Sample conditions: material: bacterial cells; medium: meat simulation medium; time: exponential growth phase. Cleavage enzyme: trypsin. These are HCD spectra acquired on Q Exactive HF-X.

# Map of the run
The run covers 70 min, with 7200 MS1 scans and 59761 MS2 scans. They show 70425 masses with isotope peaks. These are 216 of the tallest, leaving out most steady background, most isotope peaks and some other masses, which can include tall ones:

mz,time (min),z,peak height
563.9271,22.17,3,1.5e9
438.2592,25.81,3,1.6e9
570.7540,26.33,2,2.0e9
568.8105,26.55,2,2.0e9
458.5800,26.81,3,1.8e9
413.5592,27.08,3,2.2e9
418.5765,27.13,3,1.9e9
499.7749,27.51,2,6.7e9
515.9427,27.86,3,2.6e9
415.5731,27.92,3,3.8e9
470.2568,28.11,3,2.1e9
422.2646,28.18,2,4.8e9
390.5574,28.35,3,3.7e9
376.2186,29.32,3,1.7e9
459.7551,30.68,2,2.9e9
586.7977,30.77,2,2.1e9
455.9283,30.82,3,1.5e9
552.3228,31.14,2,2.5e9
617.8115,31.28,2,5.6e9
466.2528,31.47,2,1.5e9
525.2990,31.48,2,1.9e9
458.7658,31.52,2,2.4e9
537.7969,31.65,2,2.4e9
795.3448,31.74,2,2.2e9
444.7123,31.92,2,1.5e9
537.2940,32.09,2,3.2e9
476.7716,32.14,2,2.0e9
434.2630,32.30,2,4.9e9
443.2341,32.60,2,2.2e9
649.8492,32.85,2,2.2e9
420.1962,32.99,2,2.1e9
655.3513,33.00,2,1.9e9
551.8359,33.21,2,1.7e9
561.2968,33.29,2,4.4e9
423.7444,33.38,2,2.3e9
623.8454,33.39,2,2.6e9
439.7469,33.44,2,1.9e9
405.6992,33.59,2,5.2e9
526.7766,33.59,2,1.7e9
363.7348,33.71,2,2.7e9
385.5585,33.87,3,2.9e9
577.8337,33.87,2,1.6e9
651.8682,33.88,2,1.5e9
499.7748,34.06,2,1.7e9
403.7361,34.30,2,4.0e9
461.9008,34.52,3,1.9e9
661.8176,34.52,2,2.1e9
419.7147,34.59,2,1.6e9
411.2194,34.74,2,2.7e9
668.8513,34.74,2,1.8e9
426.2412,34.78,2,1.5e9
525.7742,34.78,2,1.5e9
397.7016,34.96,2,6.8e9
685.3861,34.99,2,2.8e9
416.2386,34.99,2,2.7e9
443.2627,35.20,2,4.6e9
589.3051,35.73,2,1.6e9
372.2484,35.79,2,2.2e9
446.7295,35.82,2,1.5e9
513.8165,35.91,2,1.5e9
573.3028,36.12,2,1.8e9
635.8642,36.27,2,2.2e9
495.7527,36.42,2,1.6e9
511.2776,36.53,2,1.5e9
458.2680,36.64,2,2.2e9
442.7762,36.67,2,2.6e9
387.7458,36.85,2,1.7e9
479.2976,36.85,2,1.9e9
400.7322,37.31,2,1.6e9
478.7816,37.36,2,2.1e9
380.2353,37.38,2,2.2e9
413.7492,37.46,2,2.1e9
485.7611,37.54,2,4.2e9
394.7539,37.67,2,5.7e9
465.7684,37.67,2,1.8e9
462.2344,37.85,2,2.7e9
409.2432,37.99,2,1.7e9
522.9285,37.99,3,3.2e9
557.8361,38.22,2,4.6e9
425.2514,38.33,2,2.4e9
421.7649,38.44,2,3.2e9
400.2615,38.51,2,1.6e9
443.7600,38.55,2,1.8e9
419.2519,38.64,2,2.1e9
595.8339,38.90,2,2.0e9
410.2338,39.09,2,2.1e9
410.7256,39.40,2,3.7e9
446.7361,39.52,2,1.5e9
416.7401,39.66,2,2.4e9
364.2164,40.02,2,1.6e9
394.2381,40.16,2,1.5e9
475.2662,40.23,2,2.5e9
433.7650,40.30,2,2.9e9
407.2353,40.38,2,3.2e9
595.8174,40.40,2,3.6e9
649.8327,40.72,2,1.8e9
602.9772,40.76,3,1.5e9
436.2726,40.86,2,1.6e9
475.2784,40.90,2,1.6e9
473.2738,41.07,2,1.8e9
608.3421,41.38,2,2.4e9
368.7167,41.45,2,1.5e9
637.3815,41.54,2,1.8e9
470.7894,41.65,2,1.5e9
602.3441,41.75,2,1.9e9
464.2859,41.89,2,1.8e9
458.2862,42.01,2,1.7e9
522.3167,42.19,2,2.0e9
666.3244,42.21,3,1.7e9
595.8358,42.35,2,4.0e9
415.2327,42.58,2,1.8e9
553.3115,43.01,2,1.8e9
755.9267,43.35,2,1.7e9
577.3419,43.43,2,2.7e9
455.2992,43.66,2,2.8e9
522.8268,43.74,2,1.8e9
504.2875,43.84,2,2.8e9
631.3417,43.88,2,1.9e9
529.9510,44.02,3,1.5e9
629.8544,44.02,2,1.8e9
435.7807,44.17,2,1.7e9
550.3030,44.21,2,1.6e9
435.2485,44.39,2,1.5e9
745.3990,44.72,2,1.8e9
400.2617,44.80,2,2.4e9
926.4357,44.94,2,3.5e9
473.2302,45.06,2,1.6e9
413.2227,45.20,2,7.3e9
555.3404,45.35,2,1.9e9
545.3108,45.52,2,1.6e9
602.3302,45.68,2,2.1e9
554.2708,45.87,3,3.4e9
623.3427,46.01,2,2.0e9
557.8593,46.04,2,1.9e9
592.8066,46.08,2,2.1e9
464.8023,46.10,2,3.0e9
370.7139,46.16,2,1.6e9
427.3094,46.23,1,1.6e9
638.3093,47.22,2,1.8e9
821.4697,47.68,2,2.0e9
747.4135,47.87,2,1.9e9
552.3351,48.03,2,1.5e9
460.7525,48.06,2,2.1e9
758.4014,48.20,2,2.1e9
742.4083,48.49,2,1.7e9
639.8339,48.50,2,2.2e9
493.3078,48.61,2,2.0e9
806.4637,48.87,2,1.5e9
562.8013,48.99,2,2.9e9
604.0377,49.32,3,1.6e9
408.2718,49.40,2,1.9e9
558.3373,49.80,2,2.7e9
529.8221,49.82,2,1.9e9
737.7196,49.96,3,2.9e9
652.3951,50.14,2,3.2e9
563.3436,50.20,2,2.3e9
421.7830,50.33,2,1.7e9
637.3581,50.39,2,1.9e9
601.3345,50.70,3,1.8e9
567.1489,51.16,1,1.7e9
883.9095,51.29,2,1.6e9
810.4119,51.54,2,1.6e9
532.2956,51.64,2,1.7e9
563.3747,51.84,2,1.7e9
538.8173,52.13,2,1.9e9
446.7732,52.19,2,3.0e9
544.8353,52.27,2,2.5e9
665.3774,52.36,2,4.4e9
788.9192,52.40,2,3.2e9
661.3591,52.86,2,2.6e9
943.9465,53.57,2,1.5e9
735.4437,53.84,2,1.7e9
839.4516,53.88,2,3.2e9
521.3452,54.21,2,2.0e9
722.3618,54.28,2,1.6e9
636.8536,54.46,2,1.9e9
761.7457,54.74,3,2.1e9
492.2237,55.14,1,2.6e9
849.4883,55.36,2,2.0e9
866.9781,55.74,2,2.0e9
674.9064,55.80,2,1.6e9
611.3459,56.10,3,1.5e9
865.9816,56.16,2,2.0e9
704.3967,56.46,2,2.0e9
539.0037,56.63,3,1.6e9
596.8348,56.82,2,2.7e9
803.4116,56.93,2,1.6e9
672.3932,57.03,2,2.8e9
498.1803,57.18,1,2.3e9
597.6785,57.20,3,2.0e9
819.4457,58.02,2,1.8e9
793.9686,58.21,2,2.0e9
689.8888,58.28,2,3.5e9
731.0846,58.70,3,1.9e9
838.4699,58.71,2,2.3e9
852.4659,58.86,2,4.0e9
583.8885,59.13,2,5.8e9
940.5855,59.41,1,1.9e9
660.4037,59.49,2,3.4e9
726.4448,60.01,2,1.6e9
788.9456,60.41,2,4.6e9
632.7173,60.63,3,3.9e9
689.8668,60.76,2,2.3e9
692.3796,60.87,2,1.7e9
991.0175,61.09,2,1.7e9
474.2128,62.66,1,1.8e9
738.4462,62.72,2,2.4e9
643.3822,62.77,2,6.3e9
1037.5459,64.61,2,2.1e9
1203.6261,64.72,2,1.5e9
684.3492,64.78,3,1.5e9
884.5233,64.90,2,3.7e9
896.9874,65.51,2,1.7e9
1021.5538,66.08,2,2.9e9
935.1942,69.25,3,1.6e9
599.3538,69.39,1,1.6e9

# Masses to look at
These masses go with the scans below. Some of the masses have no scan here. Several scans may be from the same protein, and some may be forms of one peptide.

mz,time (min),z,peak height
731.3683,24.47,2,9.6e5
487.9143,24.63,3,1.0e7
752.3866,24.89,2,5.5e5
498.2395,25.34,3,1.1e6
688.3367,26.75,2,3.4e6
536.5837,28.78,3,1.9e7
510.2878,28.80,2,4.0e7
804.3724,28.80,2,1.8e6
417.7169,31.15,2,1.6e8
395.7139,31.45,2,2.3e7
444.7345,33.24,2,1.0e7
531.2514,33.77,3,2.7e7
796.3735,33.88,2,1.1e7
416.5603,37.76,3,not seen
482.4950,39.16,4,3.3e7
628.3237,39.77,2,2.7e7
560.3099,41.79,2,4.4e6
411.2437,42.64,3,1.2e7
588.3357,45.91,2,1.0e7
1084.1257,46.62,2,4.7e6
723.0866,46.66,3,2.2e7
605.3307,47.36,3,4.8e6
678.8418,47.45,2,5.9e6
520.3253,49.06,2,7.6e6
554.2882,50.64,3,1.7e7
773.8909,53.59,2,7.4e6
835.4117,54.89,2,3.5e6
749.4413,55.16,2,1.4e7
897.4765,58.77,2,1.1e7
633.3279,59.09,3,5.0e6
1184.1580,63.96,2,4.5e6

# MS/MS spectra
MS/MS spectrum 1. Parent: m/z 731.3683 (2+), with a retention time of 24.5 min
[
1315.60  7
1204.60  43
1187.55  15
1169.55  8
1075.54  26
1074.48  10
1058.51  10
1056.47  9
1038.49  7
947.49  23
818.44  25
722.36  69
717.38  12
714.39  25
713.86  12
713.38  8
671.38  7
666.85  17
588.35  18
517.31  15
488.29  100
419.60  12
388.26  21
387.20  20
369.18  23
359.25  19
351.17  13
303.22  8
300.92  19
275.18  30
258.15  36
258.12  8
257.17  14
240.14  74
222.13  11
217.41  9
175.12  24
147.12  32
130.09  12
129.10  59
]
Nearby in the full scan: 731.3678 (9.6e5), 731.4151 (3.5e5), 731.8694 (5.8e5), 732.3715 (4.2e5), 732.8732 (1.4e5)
Matched peaks: [(147.12, "y_1 +K"), (275.18, "y_2 +Q"), (388.26, "y_3 +I"), (517.31, "y_4 +E"), (588.35, "y_5 +A"), (717.38, "y_6 +E"), (818.44, "y_7 +T"), (947.49, "y_8 +E"), (1075.54, "y_9 +Q"), (1204.60, "y_10 +E"), (666.85, "y_11 2+ +K"), (258.15, "b_2 +EK"), (387.20, "b_3 +E"), (1074.48, "b_9"), (1187.55, "b_10 +I"), (1315.60, "b_11 +Q"), (129.10, "y_1-H2O"), (130.09, "y_1-NH3"), (257.17, "y_2-H2O"), (1058.51, "y_9-NH3"), (240.14, "b_2-H2O"), (369.18, "b_3-H2O"), (1056.47, "b_9-H2O"), (1169.55, "b_10-H2O"), (722.36, "precursor-H2O 2+")]
Hits:
- EKEQETEAEIQK (prob. 99%)

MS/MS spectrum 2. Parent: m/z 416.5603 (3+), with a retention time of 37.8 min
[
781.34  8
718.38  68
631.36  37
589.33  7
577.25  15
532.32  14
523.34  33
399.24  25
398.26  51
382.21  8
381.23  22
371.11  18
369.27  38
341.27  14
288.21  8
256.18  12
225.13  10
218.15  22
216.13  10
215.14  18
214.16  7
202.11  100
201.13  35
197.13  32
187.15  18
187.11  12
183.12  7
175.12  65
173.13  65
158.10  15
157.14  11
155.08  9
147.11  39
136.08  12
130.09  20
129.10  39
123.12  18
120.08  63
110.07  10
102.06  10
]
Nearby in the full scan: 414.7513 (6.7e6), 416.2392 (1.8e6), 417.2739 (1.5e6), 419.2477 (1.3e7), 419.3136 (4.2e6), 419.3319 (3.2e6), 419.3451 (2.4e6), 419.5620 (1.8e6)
Matched peaks: [(147.11, "y_1 +K"), (218.15, "y_2 +A"), (577.25, "y_5 +DED"), (781.34, "y_7 +GF"), (256.18, "b_2 +RV"), (369.27, "b_3 +L"), (523.34, "b_5 +PG"), (129.10, "y_1-H2O"), (130.09, "y_1-NH3"), (201.13, "y_2-NH3"), (341.27, "a_3"), (102.06, "imm. E"), (120.08, "imm. F")]
Hits:
- RVLPGFDEDAK isolated at M+1 (prob. 99%)

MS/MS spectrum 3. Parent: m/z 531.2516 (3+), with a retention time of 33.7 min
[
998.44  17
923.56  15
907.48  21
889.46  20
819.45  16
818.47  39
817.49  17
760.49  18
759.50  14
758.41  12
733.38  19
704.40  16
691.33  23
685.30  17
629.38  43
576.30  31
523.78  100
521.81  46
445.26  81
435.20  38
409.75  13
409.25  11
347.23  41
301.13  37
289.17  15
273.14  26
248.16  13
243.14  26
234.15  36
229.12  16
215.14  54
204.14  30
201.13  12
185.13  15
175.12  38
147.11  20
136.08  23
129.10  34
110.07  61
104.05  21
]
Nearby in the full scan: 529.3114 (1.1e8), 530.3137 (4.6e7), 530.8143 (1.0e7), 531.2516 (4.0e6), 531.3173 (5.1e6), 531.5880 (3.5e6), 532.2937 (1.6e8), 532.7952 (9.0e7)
Matched peaks: [(175.12, "y_1 +R"), (289.17, "y_2 +N"), (445.26, "y_4 +GV"), (576.30, "y_5 +M"), (691.33, "y_6 +D"), (998.44, "b_9-H2O"), (104.05, "imm. M"), (110.07, "imm. H"), (136.08, "imm. Y")]
Hits:
- ESVYHSPTDMGVNR (prob. 90%)

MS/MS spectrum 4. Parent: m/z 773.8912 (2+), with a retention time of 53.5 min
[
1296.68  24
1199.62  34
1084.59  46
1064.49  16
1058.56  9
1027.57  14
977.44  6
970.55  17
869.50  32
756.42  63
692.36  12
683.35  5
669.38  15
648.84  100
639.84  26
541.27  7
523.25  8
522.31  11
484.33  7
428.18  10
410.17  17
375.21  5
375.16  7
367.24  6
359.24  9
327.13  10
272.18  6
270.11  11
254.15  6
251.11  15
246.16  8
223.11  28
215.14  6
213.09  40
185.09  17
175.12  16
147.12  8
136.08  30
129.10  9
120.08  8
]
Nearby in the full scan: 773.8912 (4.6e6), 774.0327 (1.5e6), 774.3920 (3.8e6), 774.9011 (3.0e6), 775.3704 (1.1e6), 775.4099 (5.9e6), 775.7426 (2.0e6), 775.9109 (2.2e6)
Matched peaks: [(175.12, "y_1 +R"), (246.16, "y_2 +A"), (359.24, "y_3 +L"), (522.31, "y_4 +Y"), (669.38, "y_5 +F"), (756.42, "y_6 +S"), (869.50, "y_7 +I"), (970.55, "y_8 +T"), (1027.57, "y_9 +G"), (1084.59, "y_10 +G"), (1199.62, "y_11 +D"), (1296.68, "y_12 +P"), (648.84, "y_12 2+"), (692.36, "y_13 2+ +S"), (251.11, "b_2 +YS"), (639.84, "y_12-H2O 2+"), (683.35, "y_13-H2O 2+"), (223.11, "a_2"), (185.09, "int SP"), (213.09, "int PD"), (215.14, "int TI"), (270.11, "int PDG"), (327.13, "int PDGG"), (428.18, "int PDGGT"), (541.27, "int PDGGTI"), (120.08, "imm. F"), (136.08, "imm. Y")]
Hits:
- YSPDGGTISFYLAR (prob. 99%)

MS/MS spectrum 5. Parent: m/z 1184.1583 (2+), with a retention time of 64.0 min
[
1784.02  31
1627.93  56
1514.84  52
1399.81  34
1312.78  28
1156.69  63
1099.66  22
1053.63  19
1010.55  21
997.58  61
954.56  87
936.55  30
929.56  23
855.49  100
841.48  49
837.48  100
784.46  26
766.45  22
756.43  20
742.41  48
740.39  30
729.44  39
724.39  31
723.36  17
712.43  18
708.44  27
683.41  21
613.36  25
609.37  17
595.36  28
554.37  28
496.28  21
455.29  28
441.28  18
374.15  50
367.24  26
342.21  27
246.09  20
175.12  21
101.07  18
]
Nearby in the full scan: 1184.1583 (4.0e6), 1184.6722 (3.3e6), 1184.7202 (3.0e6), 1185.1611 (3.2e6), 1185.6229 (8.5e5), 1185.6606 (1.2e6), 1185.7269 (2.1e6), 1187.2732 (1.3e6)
Matched peaks: [(175.12, "y_1 +R"), (729.44, "y_6"), (929.56, "y_8 +TV"), (1099.66, "y_10 +GL"), (1156.69, "y_11 +G"), (1312.78, "y_13 +GV"), (1399.81, "y_14 +S"), (1514.84, "y_15 +D"), (1627.93, "y_16 +I"), (1784.02, "y_18 +GV"), (997.58, "y_20 2+ +PI"), (246.09, "b_2 +MN"), (374.15, "b_3 +Q"), (740.39, "b_7"), (855.49, "y_17-NH3 2+"), (723.36, "b_7-NH3"), (367.24, "int PIGV"), (595.36, "int PIGVID"), (101.07, "imm. Q")]
Hits:
- MNQPIGVIDSGVGGLTVAQEILR (prob. 99%)

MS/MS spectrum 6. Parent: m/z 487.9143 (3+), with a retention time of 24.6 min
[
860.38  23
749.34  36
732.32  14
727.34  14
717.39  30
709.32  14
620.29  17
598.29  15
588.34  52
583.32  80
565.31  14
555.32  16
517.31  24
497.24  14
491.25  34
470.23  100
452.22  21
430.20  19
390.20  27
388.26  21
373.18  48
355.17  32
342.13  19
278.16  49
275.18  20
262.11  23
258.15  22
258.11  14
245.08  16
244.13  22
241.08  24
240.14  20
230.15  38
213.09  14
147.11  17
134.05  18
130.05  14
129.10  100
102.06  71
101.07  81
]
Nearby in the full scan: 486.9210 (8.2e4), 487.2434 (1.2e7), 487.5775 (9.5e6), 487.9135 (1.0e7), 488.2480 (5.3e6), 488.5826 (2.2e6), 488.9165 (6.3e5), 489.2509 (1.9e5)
The same neutral mass as scan 1, in a different charge state and at about the same time. The peaks in common include that scan's b_2, y_1, y_2, y_3, y_4, y_5 and y_6.
Matched peaks: [(147.11, "y_1 +K"), (275.18, "y_2 +Q"), (388.26, "y_3 +I"), (517.31, "y_4 +E"), (588.34, "y_5 +A"), (717.39, "y_6 +E"), (258.15, "b_2 +EK"), (373.18, "b_6 2+"), (129.10, "y_1-H2O"), (240.14, "b_2-H2O"), (497.24, "b_4-H2O"), (727.34, "b_6-H2O"), (102.06, "a_1"), (230.15, "a_2"), (101.07, "imm. Q")]
Hits:
- EKEQETEAEIQK (prob. 99%)
Further peaks fit a co-eluting peptide: KDEPIQEETKQD (3+), giving y_1 134.05, b_2 244.13, y_2 262.11, y_3 390.20, b_4 470.23, y_4 491.25, b_5 583.32, y_5 620.29, y_6 749.34

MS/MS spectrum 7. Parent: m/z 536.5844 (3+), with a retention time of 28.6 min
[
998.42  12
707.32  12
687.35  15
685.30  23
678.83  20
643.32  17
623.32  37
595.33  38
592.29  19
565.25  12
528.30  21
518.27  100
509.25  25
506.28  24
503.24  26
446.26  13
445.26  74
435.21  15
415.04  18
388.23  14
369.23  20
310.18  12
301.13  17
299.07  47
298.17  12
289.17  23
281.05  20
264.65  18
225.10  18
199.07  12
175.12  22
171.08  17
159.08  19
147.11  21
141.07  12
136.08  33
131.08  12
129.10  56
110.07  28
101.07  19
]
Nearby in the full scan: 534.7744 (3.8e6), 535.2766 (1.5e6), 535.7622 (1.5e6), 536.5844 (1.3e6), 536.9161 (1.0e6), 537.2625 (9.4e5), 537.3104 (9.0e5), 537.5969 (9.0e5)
Against scan 3, the neutral mass is about 16.00 Da heavier. Recurring here: that scan's y_1, y_2 and y_4. Shifted by that mass: that scan's y_5 to 592.29, y_6 to 707.32.
Matched peaks: [(175.12, "y_1 +R"), (289.17, "y_2 +N"), (388.23, "y_3 +V"), (445.26, "y_4 +G"), (592.29, "y_5 +M[Oxidation]"), (707.32, "y_6 +D"), (528.30, "y_5-CH4SO"), (643.32, "y_6-CH4SO"), (199.07, "b_2-H2O"), (685.30, "b_6-H2O"), (998.42, "b_9-H2O"), (110.07, "imm. H"), (136.08, "imm. Y")]
Hits:
- ESVYHSPTDM[Oxidation]GVNR (prob. 99%)

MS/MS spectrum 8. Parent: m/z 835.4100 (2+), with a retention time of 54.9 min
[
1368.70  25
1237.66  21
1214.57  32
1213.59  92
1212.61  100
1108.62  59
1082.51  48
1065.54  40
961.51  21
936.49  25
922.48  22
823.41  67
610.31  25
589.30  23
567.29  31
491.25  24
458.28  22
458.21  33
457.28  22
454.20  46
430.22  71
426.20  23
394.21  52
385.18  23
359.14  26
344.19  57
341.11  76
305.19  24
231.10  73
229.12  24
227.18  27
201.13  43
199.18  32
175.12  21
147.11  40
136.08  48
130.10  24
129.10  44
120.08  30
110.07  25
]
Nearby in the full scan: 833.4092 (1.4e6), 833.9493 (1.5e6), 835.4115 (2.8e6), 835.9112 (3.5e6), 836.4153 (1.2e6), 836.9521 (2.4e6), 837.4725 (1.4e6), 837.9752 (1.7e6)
Matched peaks: [(175.12, "y_1 +R"), (589.30, "y_5"), (823.41, "y_7 +YA"), (922.48, "y_8 +V"), (1082.51, "y_9 +C[Carbamidomethyl]"), (231.10, "b_2 +TE"), (344.19, "b_3 +I"), (457.28, "b_4 +L"), (136.08, "imm. Y")]
Hits:
- TEILMC[Carbamidomethyl]VYAGDIER (prob. 99%)

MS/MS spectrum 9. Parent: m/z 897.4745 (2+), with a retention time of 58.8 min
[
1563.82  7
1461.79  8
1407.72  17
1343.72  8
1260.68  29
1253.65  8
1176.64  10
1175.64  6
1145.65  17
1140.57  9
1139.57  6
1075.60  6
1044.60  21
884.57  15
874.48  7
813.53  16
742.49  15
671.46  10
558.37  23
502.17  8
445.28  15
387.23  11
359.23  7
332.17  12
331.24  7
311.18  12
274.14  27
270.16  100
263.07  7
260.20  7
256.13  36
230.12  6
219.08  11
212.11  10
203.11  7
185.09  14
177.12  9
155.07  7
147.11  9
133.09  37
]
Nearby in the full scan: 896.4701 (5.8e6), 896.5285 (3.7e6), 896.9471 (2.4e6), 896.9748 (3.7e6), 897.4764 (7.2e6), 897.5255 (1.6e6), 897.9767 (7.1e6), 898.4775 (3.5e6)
Matched peaks: [(147.11, "y_1 +K"), (260.20, "y_2 +I"), (331.24, "y_3 +A"), (445.28, "y_4 +N"), (558.37, "y_5 +L"), (671.46, "y_6 +I"), (742.49, "y_7 +A"), (813.53, "y_8 +A"), (884.57, "y_9 +A"), (1044.60, "y_10 +C[Carbamidomethyl]"), (1145.65, "y_11 +T"), (1260.68, "y_12 +D"), (1407.72, "y_13 +M[Oxidation]"), (203.11, "b_2 +TT"), (274.14, "b_3 +A"), (387.23, "b_4 +L"), (1343.72, "y_13-CH4SO"), (185.09, "b_2-H2O"), (256.13, "b_3-H2O"), (359.23, "a_4"), (263.07, "int M[Oxidation]D"), (332.17, "int ALM[Oxidation]")]
Hits:
- TTALM[Oxidation]DTC[Carbamidomethyl]AAAILNAIK (prob. 99%)

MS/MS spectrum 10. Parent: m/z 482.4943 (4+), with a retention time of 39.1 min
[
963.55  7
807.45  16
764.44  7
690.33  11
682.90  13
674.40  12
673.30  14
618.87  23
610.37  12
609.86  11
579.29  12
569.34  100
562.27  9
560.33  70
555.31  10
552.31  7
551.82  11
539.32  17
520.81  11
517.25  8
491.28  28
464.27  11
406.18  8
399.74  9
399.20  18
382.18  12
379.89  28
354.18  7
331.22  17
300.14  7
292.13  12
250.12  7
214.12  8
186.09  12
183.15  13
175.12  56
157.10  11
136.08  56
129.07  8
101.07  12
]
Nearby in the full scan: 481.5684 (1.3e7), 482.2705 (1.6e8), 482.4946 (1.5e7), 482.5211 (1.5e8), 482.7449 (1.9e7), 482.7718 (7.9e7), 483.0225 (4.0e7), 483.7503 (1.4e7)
Matched peaks: [(175.12, "y_1 +R"), (136.08, "imm. Y")]
Hits:
- LATC[Carbamidomethyl]LNQLYHESHQGR (prob. 60%)
- something unlisted (prob. 40%)

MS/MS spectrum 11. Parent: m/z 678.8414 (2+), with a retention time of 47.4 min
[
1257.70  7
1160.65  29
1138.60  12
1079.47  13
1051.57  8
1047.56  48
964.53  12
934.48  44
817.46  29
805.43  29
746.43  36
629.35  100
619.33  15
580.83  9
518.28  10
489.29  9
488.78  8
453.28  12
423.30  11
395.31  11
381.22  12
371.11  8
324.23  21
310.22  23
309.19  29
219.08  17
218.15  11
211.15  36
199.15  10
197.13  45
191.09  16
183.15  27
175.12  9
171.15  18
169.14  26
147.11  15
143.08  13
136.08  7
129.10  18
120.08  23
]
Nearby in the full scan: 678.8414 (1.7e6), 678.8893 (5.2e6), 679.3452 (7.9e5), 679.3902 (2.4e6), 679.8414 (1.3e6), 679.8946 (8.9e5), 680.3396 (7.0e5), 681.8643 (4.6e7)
Matched peaks: [(175.12, "y_1 +R"), (489.29, "y_4 +TNV"), (746.43, "y_7 +GSL"), (817.46, "y_8 +A"), (964.53, "y_9 +F"), (1051.57, "y_10 +S"), (1138.60, "y_11 +S"), (219.08, "b_2 +SM"), (191.09, "a_2"), (120.08, "imm. F")]
Hits:
- SMSSFAGSLTNVR (prob. 99%)
Further peaks fit a co-eluting peptide: VPLLESVTHYAK (2+), giving y_1 147.11, b_2 197.13, y_2 218.15, b_3 310.22, y_3 381.22, b_4 423.30, y_4 518.28, y_5 619.33, y_7 805.43, y_8 934.48, y_9 1047.56, y_10 1160.65, y_11 1257.70

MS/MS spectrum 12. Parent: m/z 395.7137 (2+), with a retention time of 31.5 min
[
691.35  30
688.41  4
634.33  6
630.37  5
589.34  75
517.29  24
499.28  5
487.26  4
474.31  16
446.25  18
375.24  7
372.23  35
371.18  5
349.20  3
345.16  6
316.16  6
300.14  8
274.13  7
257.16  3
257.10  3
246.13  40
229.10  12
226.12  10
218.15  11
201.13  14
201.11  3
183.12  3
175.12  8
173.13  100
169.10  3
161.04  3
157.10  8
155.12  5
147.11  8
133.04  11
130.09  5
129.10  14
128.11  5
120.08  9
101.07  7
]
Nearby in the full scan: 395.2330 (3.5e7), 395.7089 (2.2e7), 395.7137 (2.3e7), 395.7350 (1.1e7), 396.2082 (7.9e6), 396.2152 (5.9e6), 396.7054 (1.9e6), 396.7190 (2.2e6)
Matched peaks: [(147.11, "y_1 +K"), (372.23, "y_3 +PQ"), (487.26, "y_4 +D"), (634.33, "y_5 +F"), (691.35, "y_6 +G"), (157.10, "b_2 +VG"), (130.09, "y_1-NH3"), (257.16, "y_2-H2O"), (129.10, "a_2"), (101.07, "imm. Q"), (120.08, "imm. F")]
Hits:
- VGFDPQK (prob. 99%)
Further peaks fit a co-eluting peptide: TVDVTVR (2+), giving y_1 175.12, b_2 201.13, b_3 316.16, y_3 375.24, y_4 474.31, y_5 589.34, y_6 688.41

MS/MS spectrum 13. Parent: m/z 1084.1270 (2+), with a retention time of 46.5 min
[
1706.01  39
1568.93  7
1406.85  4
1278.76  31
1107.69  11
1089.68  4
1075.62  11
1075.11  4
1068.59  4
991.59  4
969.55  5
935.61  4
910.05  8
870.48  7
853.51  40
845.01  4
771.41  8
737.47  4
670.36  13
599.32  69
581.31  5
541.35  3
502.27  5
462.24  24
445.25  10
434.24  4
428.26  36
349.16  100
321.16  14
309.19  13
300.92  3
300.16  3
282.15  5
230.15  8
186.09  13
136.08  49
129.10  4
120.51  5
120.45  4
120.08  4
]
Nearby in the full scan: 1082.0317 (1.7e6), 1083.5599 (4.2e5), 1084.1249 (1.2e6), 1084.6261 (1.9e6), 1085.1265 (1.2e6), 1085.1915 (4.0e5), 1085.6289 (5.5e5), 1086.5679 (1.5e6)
Matched peaks: [(445.25, "y_5"), (502.27, "y_6 +G"), (599.32, "y_7 +P"), (670.36, "y_8 +A"), (771.41, "y_9 +T"), (870.48, "y_10 +V"), (969.55, "y_11 +V"), (1278.76, "y_14 +PIV"), (1406.85, "y_15 +K"), (1706.01, "y_18 +PTT"), (853.51, "y_18 2+"), (910.05, "y_19 2+ +I"), (991.59, "y_20 2+ +Y"), (186.09, "b_2 +NA"), (349.16, "b_3 +Y"), (462.24, "b_4 +I"), (1568.93, "b_15"), (129.10, "y_1-H2O"), (581.31, "y_7-H2O"), (321.16, "a_3"), (434.24, "a_4"), (1075.11, "precursor-H2O 2+"), (230.15, "int TK"), (282.15, "int PTT-H2O"), (300.16, "int PTT"), (428.26, "int PTTK"), (136.08, "imm. Y")]
Hits:
- NAYIPTTKPIVVVTAPGPGSGK (prob. 99%)

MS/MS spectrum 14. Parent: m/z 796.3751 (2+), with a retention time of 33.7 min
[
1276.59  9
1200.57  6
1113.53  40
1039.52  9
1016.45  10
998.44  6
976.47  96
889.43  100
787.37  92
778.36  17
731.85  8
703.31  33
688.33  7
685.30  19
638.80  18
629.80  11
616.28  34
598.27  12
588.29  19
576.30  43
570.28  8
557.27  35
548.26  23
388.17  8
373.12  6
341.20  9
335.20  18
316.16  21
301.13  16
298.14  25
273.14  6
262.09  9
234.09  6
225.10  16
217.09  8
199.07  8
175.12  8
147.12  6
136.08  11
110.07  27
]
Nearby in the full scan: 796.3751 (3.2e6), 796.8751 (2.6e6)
Matched peaks: [(175.12, "y_1 +R"), (576.30, "y_5"), (889.43, "y_8 +PTD"), (976.47, "y_9 +S"), (1113.53, "y_10 +H"), (557.27, "y_10 2+"), (1276.59, "y_11 +Y"), (638.80, "y_11 2+"), (688.33, "y_12 2+ +V"), (731.85, "y_13 2+ +S"), (217.09, "b_2 +ES"), (316.16, "b_3 +V"), (616.28, "b_5 +YH"), (703.31, "b_6 +S"), (1016.45, "b_9 +PTD"), (548.26, "y_10-H2O 2+"), (629.80, "y_11-H2O 2+"), (199.07, "b_2-H2O"), (298.14, "b_3-H2O"), (598.27, "b_5-H2O"), (685.30, "b_6-H2O"), (998.44, "b_9-H2O"), (588.29, "a_5"), (787.37, "precursor-H2O 2+"), (225.10, "int HS"), (273.14, "int YH-CO"), (301.13, "int YH"), (388.17, "int YHS"), (110.07, "imm. H"), (136.08, "imm. Y")]
Hits:
- ESVYHSPTDMGVNR (prob. 99%)

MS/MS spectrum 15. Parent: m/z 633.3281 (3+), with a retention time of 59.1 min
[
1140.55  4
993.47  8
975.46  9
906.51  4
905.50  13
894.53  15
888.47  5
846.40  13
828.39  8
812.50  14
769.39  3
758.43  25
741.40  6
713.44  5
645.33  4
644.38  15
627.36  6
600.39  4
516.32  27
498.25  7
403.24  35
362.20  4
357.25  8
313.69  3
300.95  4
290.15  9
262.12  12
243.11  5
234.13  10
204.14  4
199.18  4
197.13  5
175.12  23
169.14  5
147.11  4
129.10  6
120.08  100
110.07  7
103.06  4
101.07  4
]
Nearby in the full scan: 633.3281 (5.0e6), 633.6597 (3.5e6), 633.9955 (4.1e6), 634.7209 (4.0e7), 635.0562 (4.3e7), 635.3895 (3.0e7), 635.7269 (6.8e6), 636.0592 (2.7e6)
Matched peaks: [(175.12, "y_1 +R"), (290.15, "y_2 +D"), (403.24, "y_3 +I"), (516.32, "y_4 +I"), (644.38, "y_5 +Q"), (758.43, "y_6 +N"), (905.50, "y_7 +F"), (769.39, "y_12 2+"), (262.12, "b_2 +NF"), (498.25, "b_4 +VH"), (645.33, "b_5 +F"), (846.40, "b_7 +NS"), (993.47, "b_8 +F"), (1140.55, "b_9 +F"), (627.36, "y_5-NH3"), (313.69, "y_5-H2O 2+"), (741.40, "y_6-NH3"), (888.47, "y_7-NH3"), (828.39, "b_7-H2O"), (975.46, "b_8-H2O"), (234.13, "a_2"), (243.11, "int NQ"), (101.07, "imm. Q"), (110.07, "imm. H"), (120.08, "imm. F")]
Hits:
- NFVHFNSFFNQIIDR (prob. 99%)

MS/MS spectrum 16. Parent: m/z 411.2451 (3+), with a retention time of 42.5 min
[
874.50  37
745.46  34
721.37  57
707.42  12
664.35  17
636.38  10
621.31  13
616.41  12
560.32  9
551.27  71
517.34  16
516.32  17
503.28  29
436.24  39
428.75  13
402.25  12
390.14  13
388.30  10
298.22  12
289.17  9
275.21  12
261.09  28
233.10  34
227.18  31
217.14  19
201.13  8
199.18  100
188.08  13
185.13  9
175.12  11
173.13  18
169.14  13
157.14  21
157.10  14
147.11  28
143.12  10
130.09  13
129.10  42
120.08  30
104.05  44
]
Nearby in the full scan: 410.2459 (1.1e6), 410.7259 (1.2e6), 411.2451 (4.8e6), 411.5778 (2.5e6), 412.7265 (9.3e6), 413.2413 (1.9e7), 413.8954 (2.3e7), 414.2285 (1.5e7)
Matched peaks: [(147.11, "y_1 +K"), (275.21, "y_2 +K"), (388.30, "y_3 +L"), (517.34, "y_4 +E"), (616.41, "y_5 +V"), (745.46, "y_6 +E"), (874.50, "y_7 +E"), (503.28, "y_8 2+ +M"), (227.18, "b_2 +LI"), (129.10, "y_1-H2O"), (130.09, "y_1-NH3"), (428.75, "y_7-H2O 2+"), (199.18, "a_2"), (233.10, "int ME-CO"), (261.09, "int ME"), (390.14, "int MEE"), (104.05, "imm. M")]
Hits:
- LIMEEVELKK (prob. 99%)

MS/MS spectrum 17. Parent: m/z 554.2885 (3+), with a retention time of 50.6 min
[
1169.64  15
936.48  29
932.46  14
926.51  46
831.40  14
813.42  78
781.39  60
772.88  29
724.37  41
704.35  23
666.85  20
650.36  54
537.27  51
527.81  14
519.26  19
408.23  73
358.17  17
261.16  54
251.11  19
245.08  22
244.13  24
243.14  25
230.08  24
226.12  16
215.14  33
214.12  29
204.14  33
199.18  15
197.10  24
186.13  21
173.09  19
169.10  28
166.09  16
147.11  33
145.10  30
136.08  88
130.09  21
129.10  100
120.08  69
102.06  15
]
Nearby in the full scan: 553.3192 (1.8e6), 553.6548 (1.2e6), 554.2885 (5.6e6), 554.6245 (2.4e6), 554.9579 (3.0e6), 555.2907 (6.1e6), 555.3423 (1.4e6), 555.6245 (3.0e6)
Matched peaks: [(147.11, "y_1 +K"), (204.14, "y_2 +G"), (261.16, "y_3 +G"), (408.23, "y_4 +F"), (537.27, "y_5 +E"), (650.36, "y_6 +L"), (813.42, "y_7 +Y"), (926.51, "y_8 +L"), (527.81, "y_9 2+ +K"), (1169.64, "y_10 +D"), (666.85, "y_11 2+ +Y"), (724.37, "y_12 2+ +D"), (781.39, "y_13 2+ +N"), (214.12, "b_2 +VN"), (129.10, "y_1-H2O"), (130.09, "y_1-NH3"), (244.13, "y_3-NH3"), (519.26, "y_5-H2O"), (772.88, "y_13-NH3 2+"), (197.10, "b_2-NH3"), (831.40, "b_7-NH3"), (186.13, "a_2"), (215.14, "int LE-CO"), (230.08, "int ND"), (243.14, "int LE"), (102.06, "imm. E"), (120.08, "imm. F"), (136.08, "imm. Y")]
Hits:
- VNDYDKLYLEFGGK (prob. 99%)

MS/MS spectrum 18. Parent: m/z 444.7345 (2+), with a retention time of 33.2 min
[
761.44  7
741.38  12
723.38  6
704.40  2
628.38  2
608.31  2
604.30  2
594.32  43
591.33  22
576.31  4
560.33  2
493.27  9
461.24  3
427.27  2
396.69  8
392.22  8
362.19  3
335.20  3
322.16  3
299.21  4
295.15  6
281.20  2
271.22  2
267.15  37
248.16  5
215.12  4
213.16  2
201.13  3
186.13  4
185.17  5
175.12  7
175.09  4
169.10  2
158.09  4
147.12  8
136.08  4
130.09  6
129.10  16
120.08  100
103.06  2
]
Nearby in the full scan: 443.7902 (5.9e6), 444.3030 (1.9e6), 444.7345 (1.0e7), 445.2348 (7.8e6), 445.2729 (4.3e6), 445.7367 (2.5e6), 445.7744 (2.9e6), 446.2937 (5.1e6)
Matched peaks: [(147.12, "y_1 +K"), (248.16, "y_2 +T"), (335.20, "y_3 +S"), (392.22, "y_4 +G"), (493.27, "y_5 +T"), (594.32, "y_6 +T"), (741.38, "y_7 +F"), (295.15, "b_2 +FF"), (129.10, "y_1-H2O"), (130.09, "y_1-NH3"), (576.31, "y_6-H2O"), (723.38, "y_7-H2O"), (362.19, "y_7-H2O 2+"), (267.15, "a_2"), (120.08, "imm. F")]
Hits:
- FFTTGSTK (prob. 99%)

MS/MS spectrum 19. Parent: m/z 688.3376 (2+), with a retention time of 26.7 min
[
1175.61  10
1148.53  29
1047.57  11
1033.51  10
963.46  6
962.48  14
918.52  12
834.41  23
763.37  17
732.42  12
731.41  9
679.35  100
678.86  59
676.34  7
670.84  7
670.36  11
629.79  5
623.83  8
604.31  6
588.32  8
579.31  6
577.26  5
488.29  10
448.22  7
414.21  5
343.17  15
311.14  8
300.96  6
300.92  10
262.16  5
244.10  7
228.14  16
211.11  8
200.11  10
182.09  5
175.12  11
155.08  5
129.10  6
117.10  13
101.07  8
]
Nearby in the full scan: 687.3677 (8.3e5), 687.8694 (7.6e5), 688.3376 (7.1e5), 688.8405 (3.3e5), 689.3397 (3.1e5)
Matched peaks: [(175.12, "y_1 +R"), (262.16, "y_2 +S"), (448.22, "y_4 +GE"), (577.26, "y_5 +E"), (676.34, "y_6 +V"), (763.37, "y_7 +S"), (834.41, "y_8 +A"), (962.48, "y_9 +Q"), (1033.51, "y_10 +A"), (1148.53, "y_11 +D"), (228.14, "b_2 +VQ"), (343.17, "b_3 +D"), (414.21, "b_4 +A"), (629.79, "y_12-H2O 2+"), (211.11, "b_2-NH3"), (101.07, "imm. Q")]
Hits:
- VQDAQASVEGESR (prob. 99%)

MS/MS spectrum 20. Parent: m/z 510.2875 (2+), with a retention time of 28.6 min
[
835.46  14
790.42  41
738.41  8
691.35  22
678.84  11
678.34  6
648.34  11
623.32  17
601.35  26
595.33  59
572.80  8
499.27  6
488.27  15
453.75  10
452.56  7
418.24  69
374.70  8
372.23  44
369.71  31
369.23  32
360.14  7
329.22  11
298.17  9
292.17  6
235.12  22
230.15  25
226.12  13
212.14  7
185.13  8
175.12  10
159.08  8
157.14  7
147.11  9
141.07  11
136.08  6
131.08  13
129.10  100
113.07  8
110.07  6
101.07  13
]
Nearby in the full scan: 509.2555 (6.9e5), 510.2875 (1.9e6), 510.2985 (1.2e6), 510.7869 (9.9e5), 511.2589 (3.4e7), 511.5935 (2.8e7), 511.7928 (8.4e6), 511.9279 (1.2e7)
Against scan 12, this peptide measures about 229.15 Da heavier. Shared peaks include scan 12's y_1, y_3 and y_6.
Matched peaks: [(147.11, "y_1 +K"), (372.23, "y_3 +PQ"), (691.35, "y_6 +GFD"), (790.42, "y_7 +V"), (230.15, "b_2 +TK"), (329.22, "b_3 +V"), (648.34, "b_6 +GFD"), (129.10, "y_1-H2O"), (212.14, "b_2-H2O"), (101.07, "imm. Q")]
Hits:
- TKVGFDPQK (prob. 99%)

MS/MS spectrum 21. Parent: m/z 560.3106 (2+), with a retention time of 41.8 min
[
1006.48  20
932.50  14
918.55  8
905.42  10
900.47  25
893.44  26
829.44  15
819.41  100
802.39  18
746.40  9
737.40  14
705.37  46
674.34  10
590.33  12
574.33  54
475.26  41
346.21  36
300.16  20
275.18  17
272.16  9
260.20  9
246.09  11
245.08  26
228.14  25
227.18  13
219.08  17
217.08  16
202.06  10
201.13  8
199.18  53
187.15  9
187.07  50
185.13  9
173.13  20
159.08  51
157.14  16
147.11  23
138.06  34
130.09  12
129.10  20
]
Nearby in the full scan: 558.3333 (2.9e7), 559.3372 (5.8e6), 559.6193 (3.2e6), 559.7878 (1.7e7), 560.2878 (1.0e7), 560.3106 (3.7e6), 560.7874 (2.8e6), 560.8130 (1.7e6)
Matched peaks: [(147.11, "y_1 +K"), (260.20, "y_2 +L"), (746.40, "y_6"), (893.44, "y_7 +M[Oxidation]"), (227.18, "b_2 +LI"), (129.10, "y_1-H2O"), (130.09, "y_1-NH3"), (829.44, "y_7-CH4SO"), (199.18, "a_2")]
Hits:
- LIM[Oxidation]EEVELK (prob. 99%)
Further peaks fit a co-eluting peptide: DAINMVEAGAK (2+), giving b_2 187.07, y_3 275.18, b_3 300.16, y_4 346.21, y_5 475.26, y_6 574.33, y_7 705.37, y_8 819.41, y_9 932.50

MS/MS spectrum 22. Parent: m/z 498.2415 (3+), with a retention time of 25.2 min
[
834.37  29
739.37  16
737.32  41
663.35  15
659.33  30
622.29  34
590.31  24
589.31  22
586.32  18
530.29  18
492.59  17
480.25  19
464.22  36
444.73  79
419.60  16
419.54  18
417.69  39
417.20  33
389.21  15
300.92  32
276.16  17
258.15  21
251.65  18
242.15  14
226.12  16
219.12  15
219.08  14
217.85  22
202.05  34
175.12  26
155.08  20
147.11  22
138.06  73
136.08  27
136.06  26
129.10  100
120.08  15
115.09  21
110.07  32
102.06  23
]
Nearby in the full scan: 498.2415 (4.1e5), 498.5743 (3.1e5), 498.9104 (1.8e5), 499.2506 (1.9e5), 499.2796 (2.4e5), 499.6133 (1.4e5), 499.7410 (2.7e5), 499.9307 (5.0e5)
Matched peaks: nothing assigned
Hits: none found

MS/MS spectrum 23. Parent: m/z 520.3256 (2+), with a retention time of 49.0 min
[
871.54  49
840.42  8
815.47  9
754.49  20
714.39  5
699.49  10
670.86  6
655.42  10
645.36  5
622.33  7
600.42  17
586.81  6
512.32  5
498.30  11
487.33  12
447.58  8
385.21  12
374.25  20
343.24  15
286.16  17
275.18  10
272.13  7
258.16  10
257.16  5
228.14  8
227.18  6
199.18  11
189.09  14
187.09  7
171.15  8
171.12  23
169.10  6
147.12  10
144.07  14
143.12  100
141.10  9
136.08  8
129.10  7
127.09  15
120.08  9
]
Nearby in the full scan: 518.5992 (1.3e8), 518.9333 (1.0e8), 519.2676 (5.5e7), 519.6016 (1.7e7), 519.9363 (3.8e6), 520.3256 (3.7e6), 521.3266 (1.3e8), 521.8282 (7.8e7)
Matched peaks: [(147.12, "y_1 +K"), (343.24, "y_3 +PV"), (655.42, "y_6 +LAQ"), (754.49, "y_7 +V"), (286.16, "b_2 +VW"), (129.10, "y_1-H2O"), (258.16, "a_2")]
Hits:
- VWVLAQPVK (prob. 99%)
Further peaks fit a co-eluting peptide: GIGDVLIVQK (2+), giving b_2 171.12, b_3 228.14, y_2 275.18, y_3 374.25, y_4 487.33, y_5 600.42, y_6 699.49, y_8 871.54

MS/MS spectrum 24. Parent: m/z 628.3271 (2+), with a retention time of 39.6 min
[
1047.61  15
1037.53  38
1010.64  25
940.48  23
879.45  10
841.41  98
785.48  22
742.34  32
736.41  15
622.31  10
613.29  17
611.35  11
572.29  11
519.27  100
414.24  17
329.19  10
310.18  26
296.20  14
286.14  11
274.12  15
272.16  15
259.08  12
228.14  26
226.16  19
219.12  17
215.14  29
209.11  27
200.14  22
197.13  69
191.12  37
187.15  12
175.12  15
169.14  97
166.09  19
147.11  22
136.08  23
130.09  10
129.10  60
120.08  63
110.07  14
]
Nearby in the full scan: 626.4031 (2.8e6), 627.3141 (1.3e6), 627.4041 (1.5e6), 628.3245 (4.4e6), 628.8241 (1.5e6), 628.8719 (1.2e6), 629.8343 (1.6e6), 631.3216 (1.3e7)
Matched peaks: [(147.11, "y_1 +K"), (310.18, "y_2 +Y"), (613.29, "y_5 +SSE"), (742.34, "y_6 +E"), (841.41, "y_7 +V"), (940.48, "y_8 +V"), (1037.53, "y_9 +P"), (519.27, "y_9 2+"), (219.12, "b_2 +FA"), (129.10, "y_1-H2O"), (130.09, "y_1-NH3"), (191.12, "a_2"), (169.14, "int PV-CO"), (197.13, "int PV"), (296.20, "int PVV"), (120.08, "imm. F"), (136.08, "imm. Y")]
Hits:
- FAPVVESSEYK (prob. 90%)

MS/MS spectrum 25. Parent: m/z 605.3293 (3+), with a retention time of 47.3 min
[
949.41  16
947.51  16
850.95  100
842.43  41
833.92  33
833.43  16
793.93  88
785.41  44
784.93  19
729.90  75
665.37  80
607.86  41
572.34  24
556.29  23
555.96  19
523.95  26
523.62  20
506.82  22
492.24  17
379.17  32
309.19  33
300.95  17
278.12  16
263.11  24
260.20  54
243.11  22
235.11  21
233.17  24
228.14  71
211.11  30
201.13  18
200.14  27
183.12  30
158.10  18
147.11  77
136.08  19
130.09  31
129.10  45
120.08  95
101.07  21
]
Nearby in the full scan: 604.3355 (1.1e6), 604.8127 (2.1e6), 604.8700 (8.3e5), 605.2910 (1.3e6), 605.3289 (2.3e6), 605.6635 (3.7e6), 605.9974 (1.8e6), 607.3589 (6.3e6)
Matched peaks: [(147.11, "y_1 +K"), (260.20, "y_2 +L"), (506.82, "y_9 2+"), (572.34, "y_10 2+ +M"), (607.86, "y_11 2+ +A"), (665.37, "y_12 2+ +D"), (729.90, "y_13 2+ +E"), (793.93, "y_14 2+ +Q"), (850.95, "y_15 2+ +N"), (228.14, "b_2 +IN"), (129.10, "y_1-H2O"), (130.09, "y_1-NH3"), (784.93, "y_14-H2O 2+"), (785.41, "y_14-NH3 2+"), (842.43, "y_15-NH3 2+"), (211.11, "b_2-NH3"), (200.14, "a_2"), (243.11, "int NQ"), (101.07, "imm. Q")]
Hits:
- INQEDAMSRPIAEVLK (prob. 99%)

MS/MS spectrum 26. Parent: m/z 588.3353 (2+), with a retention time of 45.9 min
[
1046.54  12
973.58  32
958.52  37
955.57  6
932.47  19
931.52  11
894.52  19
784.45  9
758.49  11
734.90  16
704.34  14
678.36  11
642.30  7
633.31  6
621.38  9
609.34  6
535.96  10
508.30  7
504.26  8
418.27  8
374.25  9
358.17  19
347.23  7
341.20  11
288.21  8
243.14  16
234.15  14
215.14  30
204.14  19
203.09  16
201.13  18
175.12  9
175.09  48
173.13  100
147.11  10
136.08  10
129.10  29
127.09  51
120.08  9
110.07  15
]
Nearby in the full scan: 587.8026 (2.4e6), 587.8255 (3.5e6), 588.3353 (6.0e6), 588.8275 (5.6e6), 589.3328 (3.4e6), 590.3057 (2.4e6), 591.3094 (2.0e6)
Matched peaks: [(147.11, "y_1 +K"), (234.15, "y_2 +S"), (347.23, "y_3 +I"), (418.27, "y_4 +A"), (758.49, "y_8"), (973.58, "y_11 +GGT"), (203.09, "b_2 +AM"), (129.10, "y_1-H2O"), (955.57, "y_11-H2O"), (175.09, "a_2")]
Hits:
- AMGGTGLGLAISK (prob. 99%)

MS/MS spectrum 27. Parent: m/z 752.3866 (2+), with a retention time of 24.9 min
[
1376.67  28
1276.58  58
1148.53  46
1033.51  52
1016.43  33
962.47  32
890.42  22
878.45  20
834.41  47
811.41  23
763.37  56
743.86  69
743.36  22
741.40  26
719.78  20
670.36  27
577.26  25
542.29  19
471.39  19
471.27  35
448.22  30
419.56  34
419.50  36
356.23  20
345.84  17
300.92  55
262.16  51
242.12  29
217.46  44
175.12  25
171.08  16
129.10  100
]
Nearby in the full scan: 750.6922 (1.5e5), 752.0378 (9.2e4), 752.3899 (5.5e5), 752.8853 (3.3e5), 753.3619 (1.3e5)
Relative to scan 19, the neutral mass is about 128.10 Da heavier. Shared peaks include scan 19's y_2, y_4, y_5, y_7, y_8, y_9, y_10 and y_11. Shifted by that mass: scan 19's b_2 to 356.23 (b_3 here), b_3 to 471.27 (b_4 here), b_4 to 542.29 (b_5 here).
Matched peaks: [(175.12, "y_1 +R"), (262.16, "y_2 +S"), (448.22, "y_4 +GE"), (577.26, "y_5 +E"), (763.37, "y_7 +SV"), (834.41, "y_8 +A"), (962.47, "y_9 +Q"), (1033.51, "y_10 +A"), (1148.53, "y_11 +D"), (1276.58, "y_12 +Q"), (356.23, "b_3 +KVQ"), (471.27, "b_4 +D"), (542.29, "b_5 +A"), (670.36, "b_6 +Q"), (741.40, "b_7 +A"), (811.41, "b_8-NH3"), (743.36, "precursor-H2O 2+"), (743.86, "precursor-NH3 2+")]
Hits:
- KVQDAQASVEGESR (prob. 99%)

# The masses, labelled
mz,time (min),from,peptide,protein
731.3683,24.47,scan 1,EKEQETEAEIQK,walK
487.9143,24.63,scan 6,EKEQETEAEIQK,walK
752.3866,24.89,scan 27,KVQDAQASVEGESR,walK
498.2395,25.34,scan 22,no label,-
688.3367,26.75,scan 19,VQDAQASVEGESR,walK
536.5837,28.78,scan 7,ESVYHSPTDM[Oxidation]GVNR,DUF1846 domain-containing protein (A0A1D2LNM7)
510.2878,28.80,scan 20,TKVGFDPQK,DUF1846 domain-containing protein (A0A1D2LNM7)
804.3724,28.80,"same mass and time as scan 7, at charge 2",ESVYHSPTDM[Oxidation]GVNR,DUF1846 domain-containing protein (A0A1D2LNM7)
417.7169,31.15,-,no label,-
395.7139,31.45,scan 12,VGFDPQK,DUF1846 domain-containing protein (A0A1D2LNM7)
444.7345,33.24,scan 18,FFTTGSTK,murI
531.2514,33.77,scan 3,ESVYHSPTDMGVNR,DUF1846 domain-containing protein (A0A1D2LNM7)
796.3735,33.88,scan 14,ESVYHSPTDMGVNR,DUF1846 domain-containing protein (A0A1D2LNM7)
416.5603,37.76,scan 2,RVLPGFDEDAK isolated at M+1,DUF1846 domain-containing protein (A0A1D2LNM7)
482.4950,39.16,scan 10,LATC[Carbamidomethyl]LNQLYHESHQGR (uncertain),"DUF1846 domain-containing protein (A0A1D2LNM7), if the peptide is right"
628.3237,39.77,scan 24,FAPVVESSEYK,murI
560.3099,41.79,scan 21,LIM[Oxidation]EEVELK,DUF1846 domain-containing protein (A0A1D2LNM7)
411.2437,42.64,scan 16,LIMEEVELKK,DUF1846 domain-containing protein (A0A1D2LNM7)
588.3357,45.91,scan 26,AMGGTGLGLAISK,walK
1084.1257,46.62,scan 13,NAYIPTTKPIVVVTAPGPGSGK,DUF1846 domain-containing protein (A0A1D2LNM7)
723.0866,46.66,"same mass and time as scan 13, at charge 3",NAYIPTTKPIVVVTAPGPGSGK,DUF1846 domain-containing protein (A0A1D2LNM7)
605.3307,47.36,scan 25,INQEDAMSRPIAEVLK,walK
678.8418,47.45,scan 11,SMSSFAGSLTNVR,walK
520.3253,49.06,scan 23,VWVLAQPVK,walK
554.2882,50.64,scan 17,VNDYDKLYLEFGGK,DUF1846 domain-containing protein (A0A1D2LNM7)
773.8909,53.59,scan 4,YSPDGGTISFYLAR,walK
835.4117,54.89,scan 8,TEILMC[Carbamidomethyl]VYAGDIER,DUF1846 domain-containing protein (A0A1D2LNM7)
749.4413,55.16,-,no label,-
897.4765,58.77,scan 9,TTALM[Oxidation]DTC[Carbamidomethyl]AAAILNAIK,DUF1846 domain-containing protein (A0A1D2LNM7)
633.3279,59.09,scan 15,NFVHFNSFFNQIIDR,walK
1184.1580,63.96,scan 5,MNQPIGVIDSGVGGLTVAQEILR,murI

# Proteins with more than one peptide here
- Scans 1, 4, 6, 11, 15, 19, 23, 25, 26 and 27: 9 peptides of histidine kinase (walK, A0A1D2K437). These scans cover residues 77-101, 156-164, 259-272, 307-322, 459-473, 516-529 and 567-579 of its 619 residues.
- Scans 2, 3, 7, 8, 9, 12, 13, 14, 16, 17, 20 and 21: 10 peptides of DUF1846 domain-containing protein (BTBSAS_50129, A0A1D2LNM7). These scans cover residues 2-10, 23-36, 45-55, 66-79, 161-182, 272-285, 330-339 and 382-398 of its 502 residues. Scan 10 may belong here too.
- Scans 5, 18 and 24: 3 peptides of Glutamate racemase (murI, A0A1D2LZX2). These scans cover residues 1-23, 146-156 and 235-242 of its 269 residues.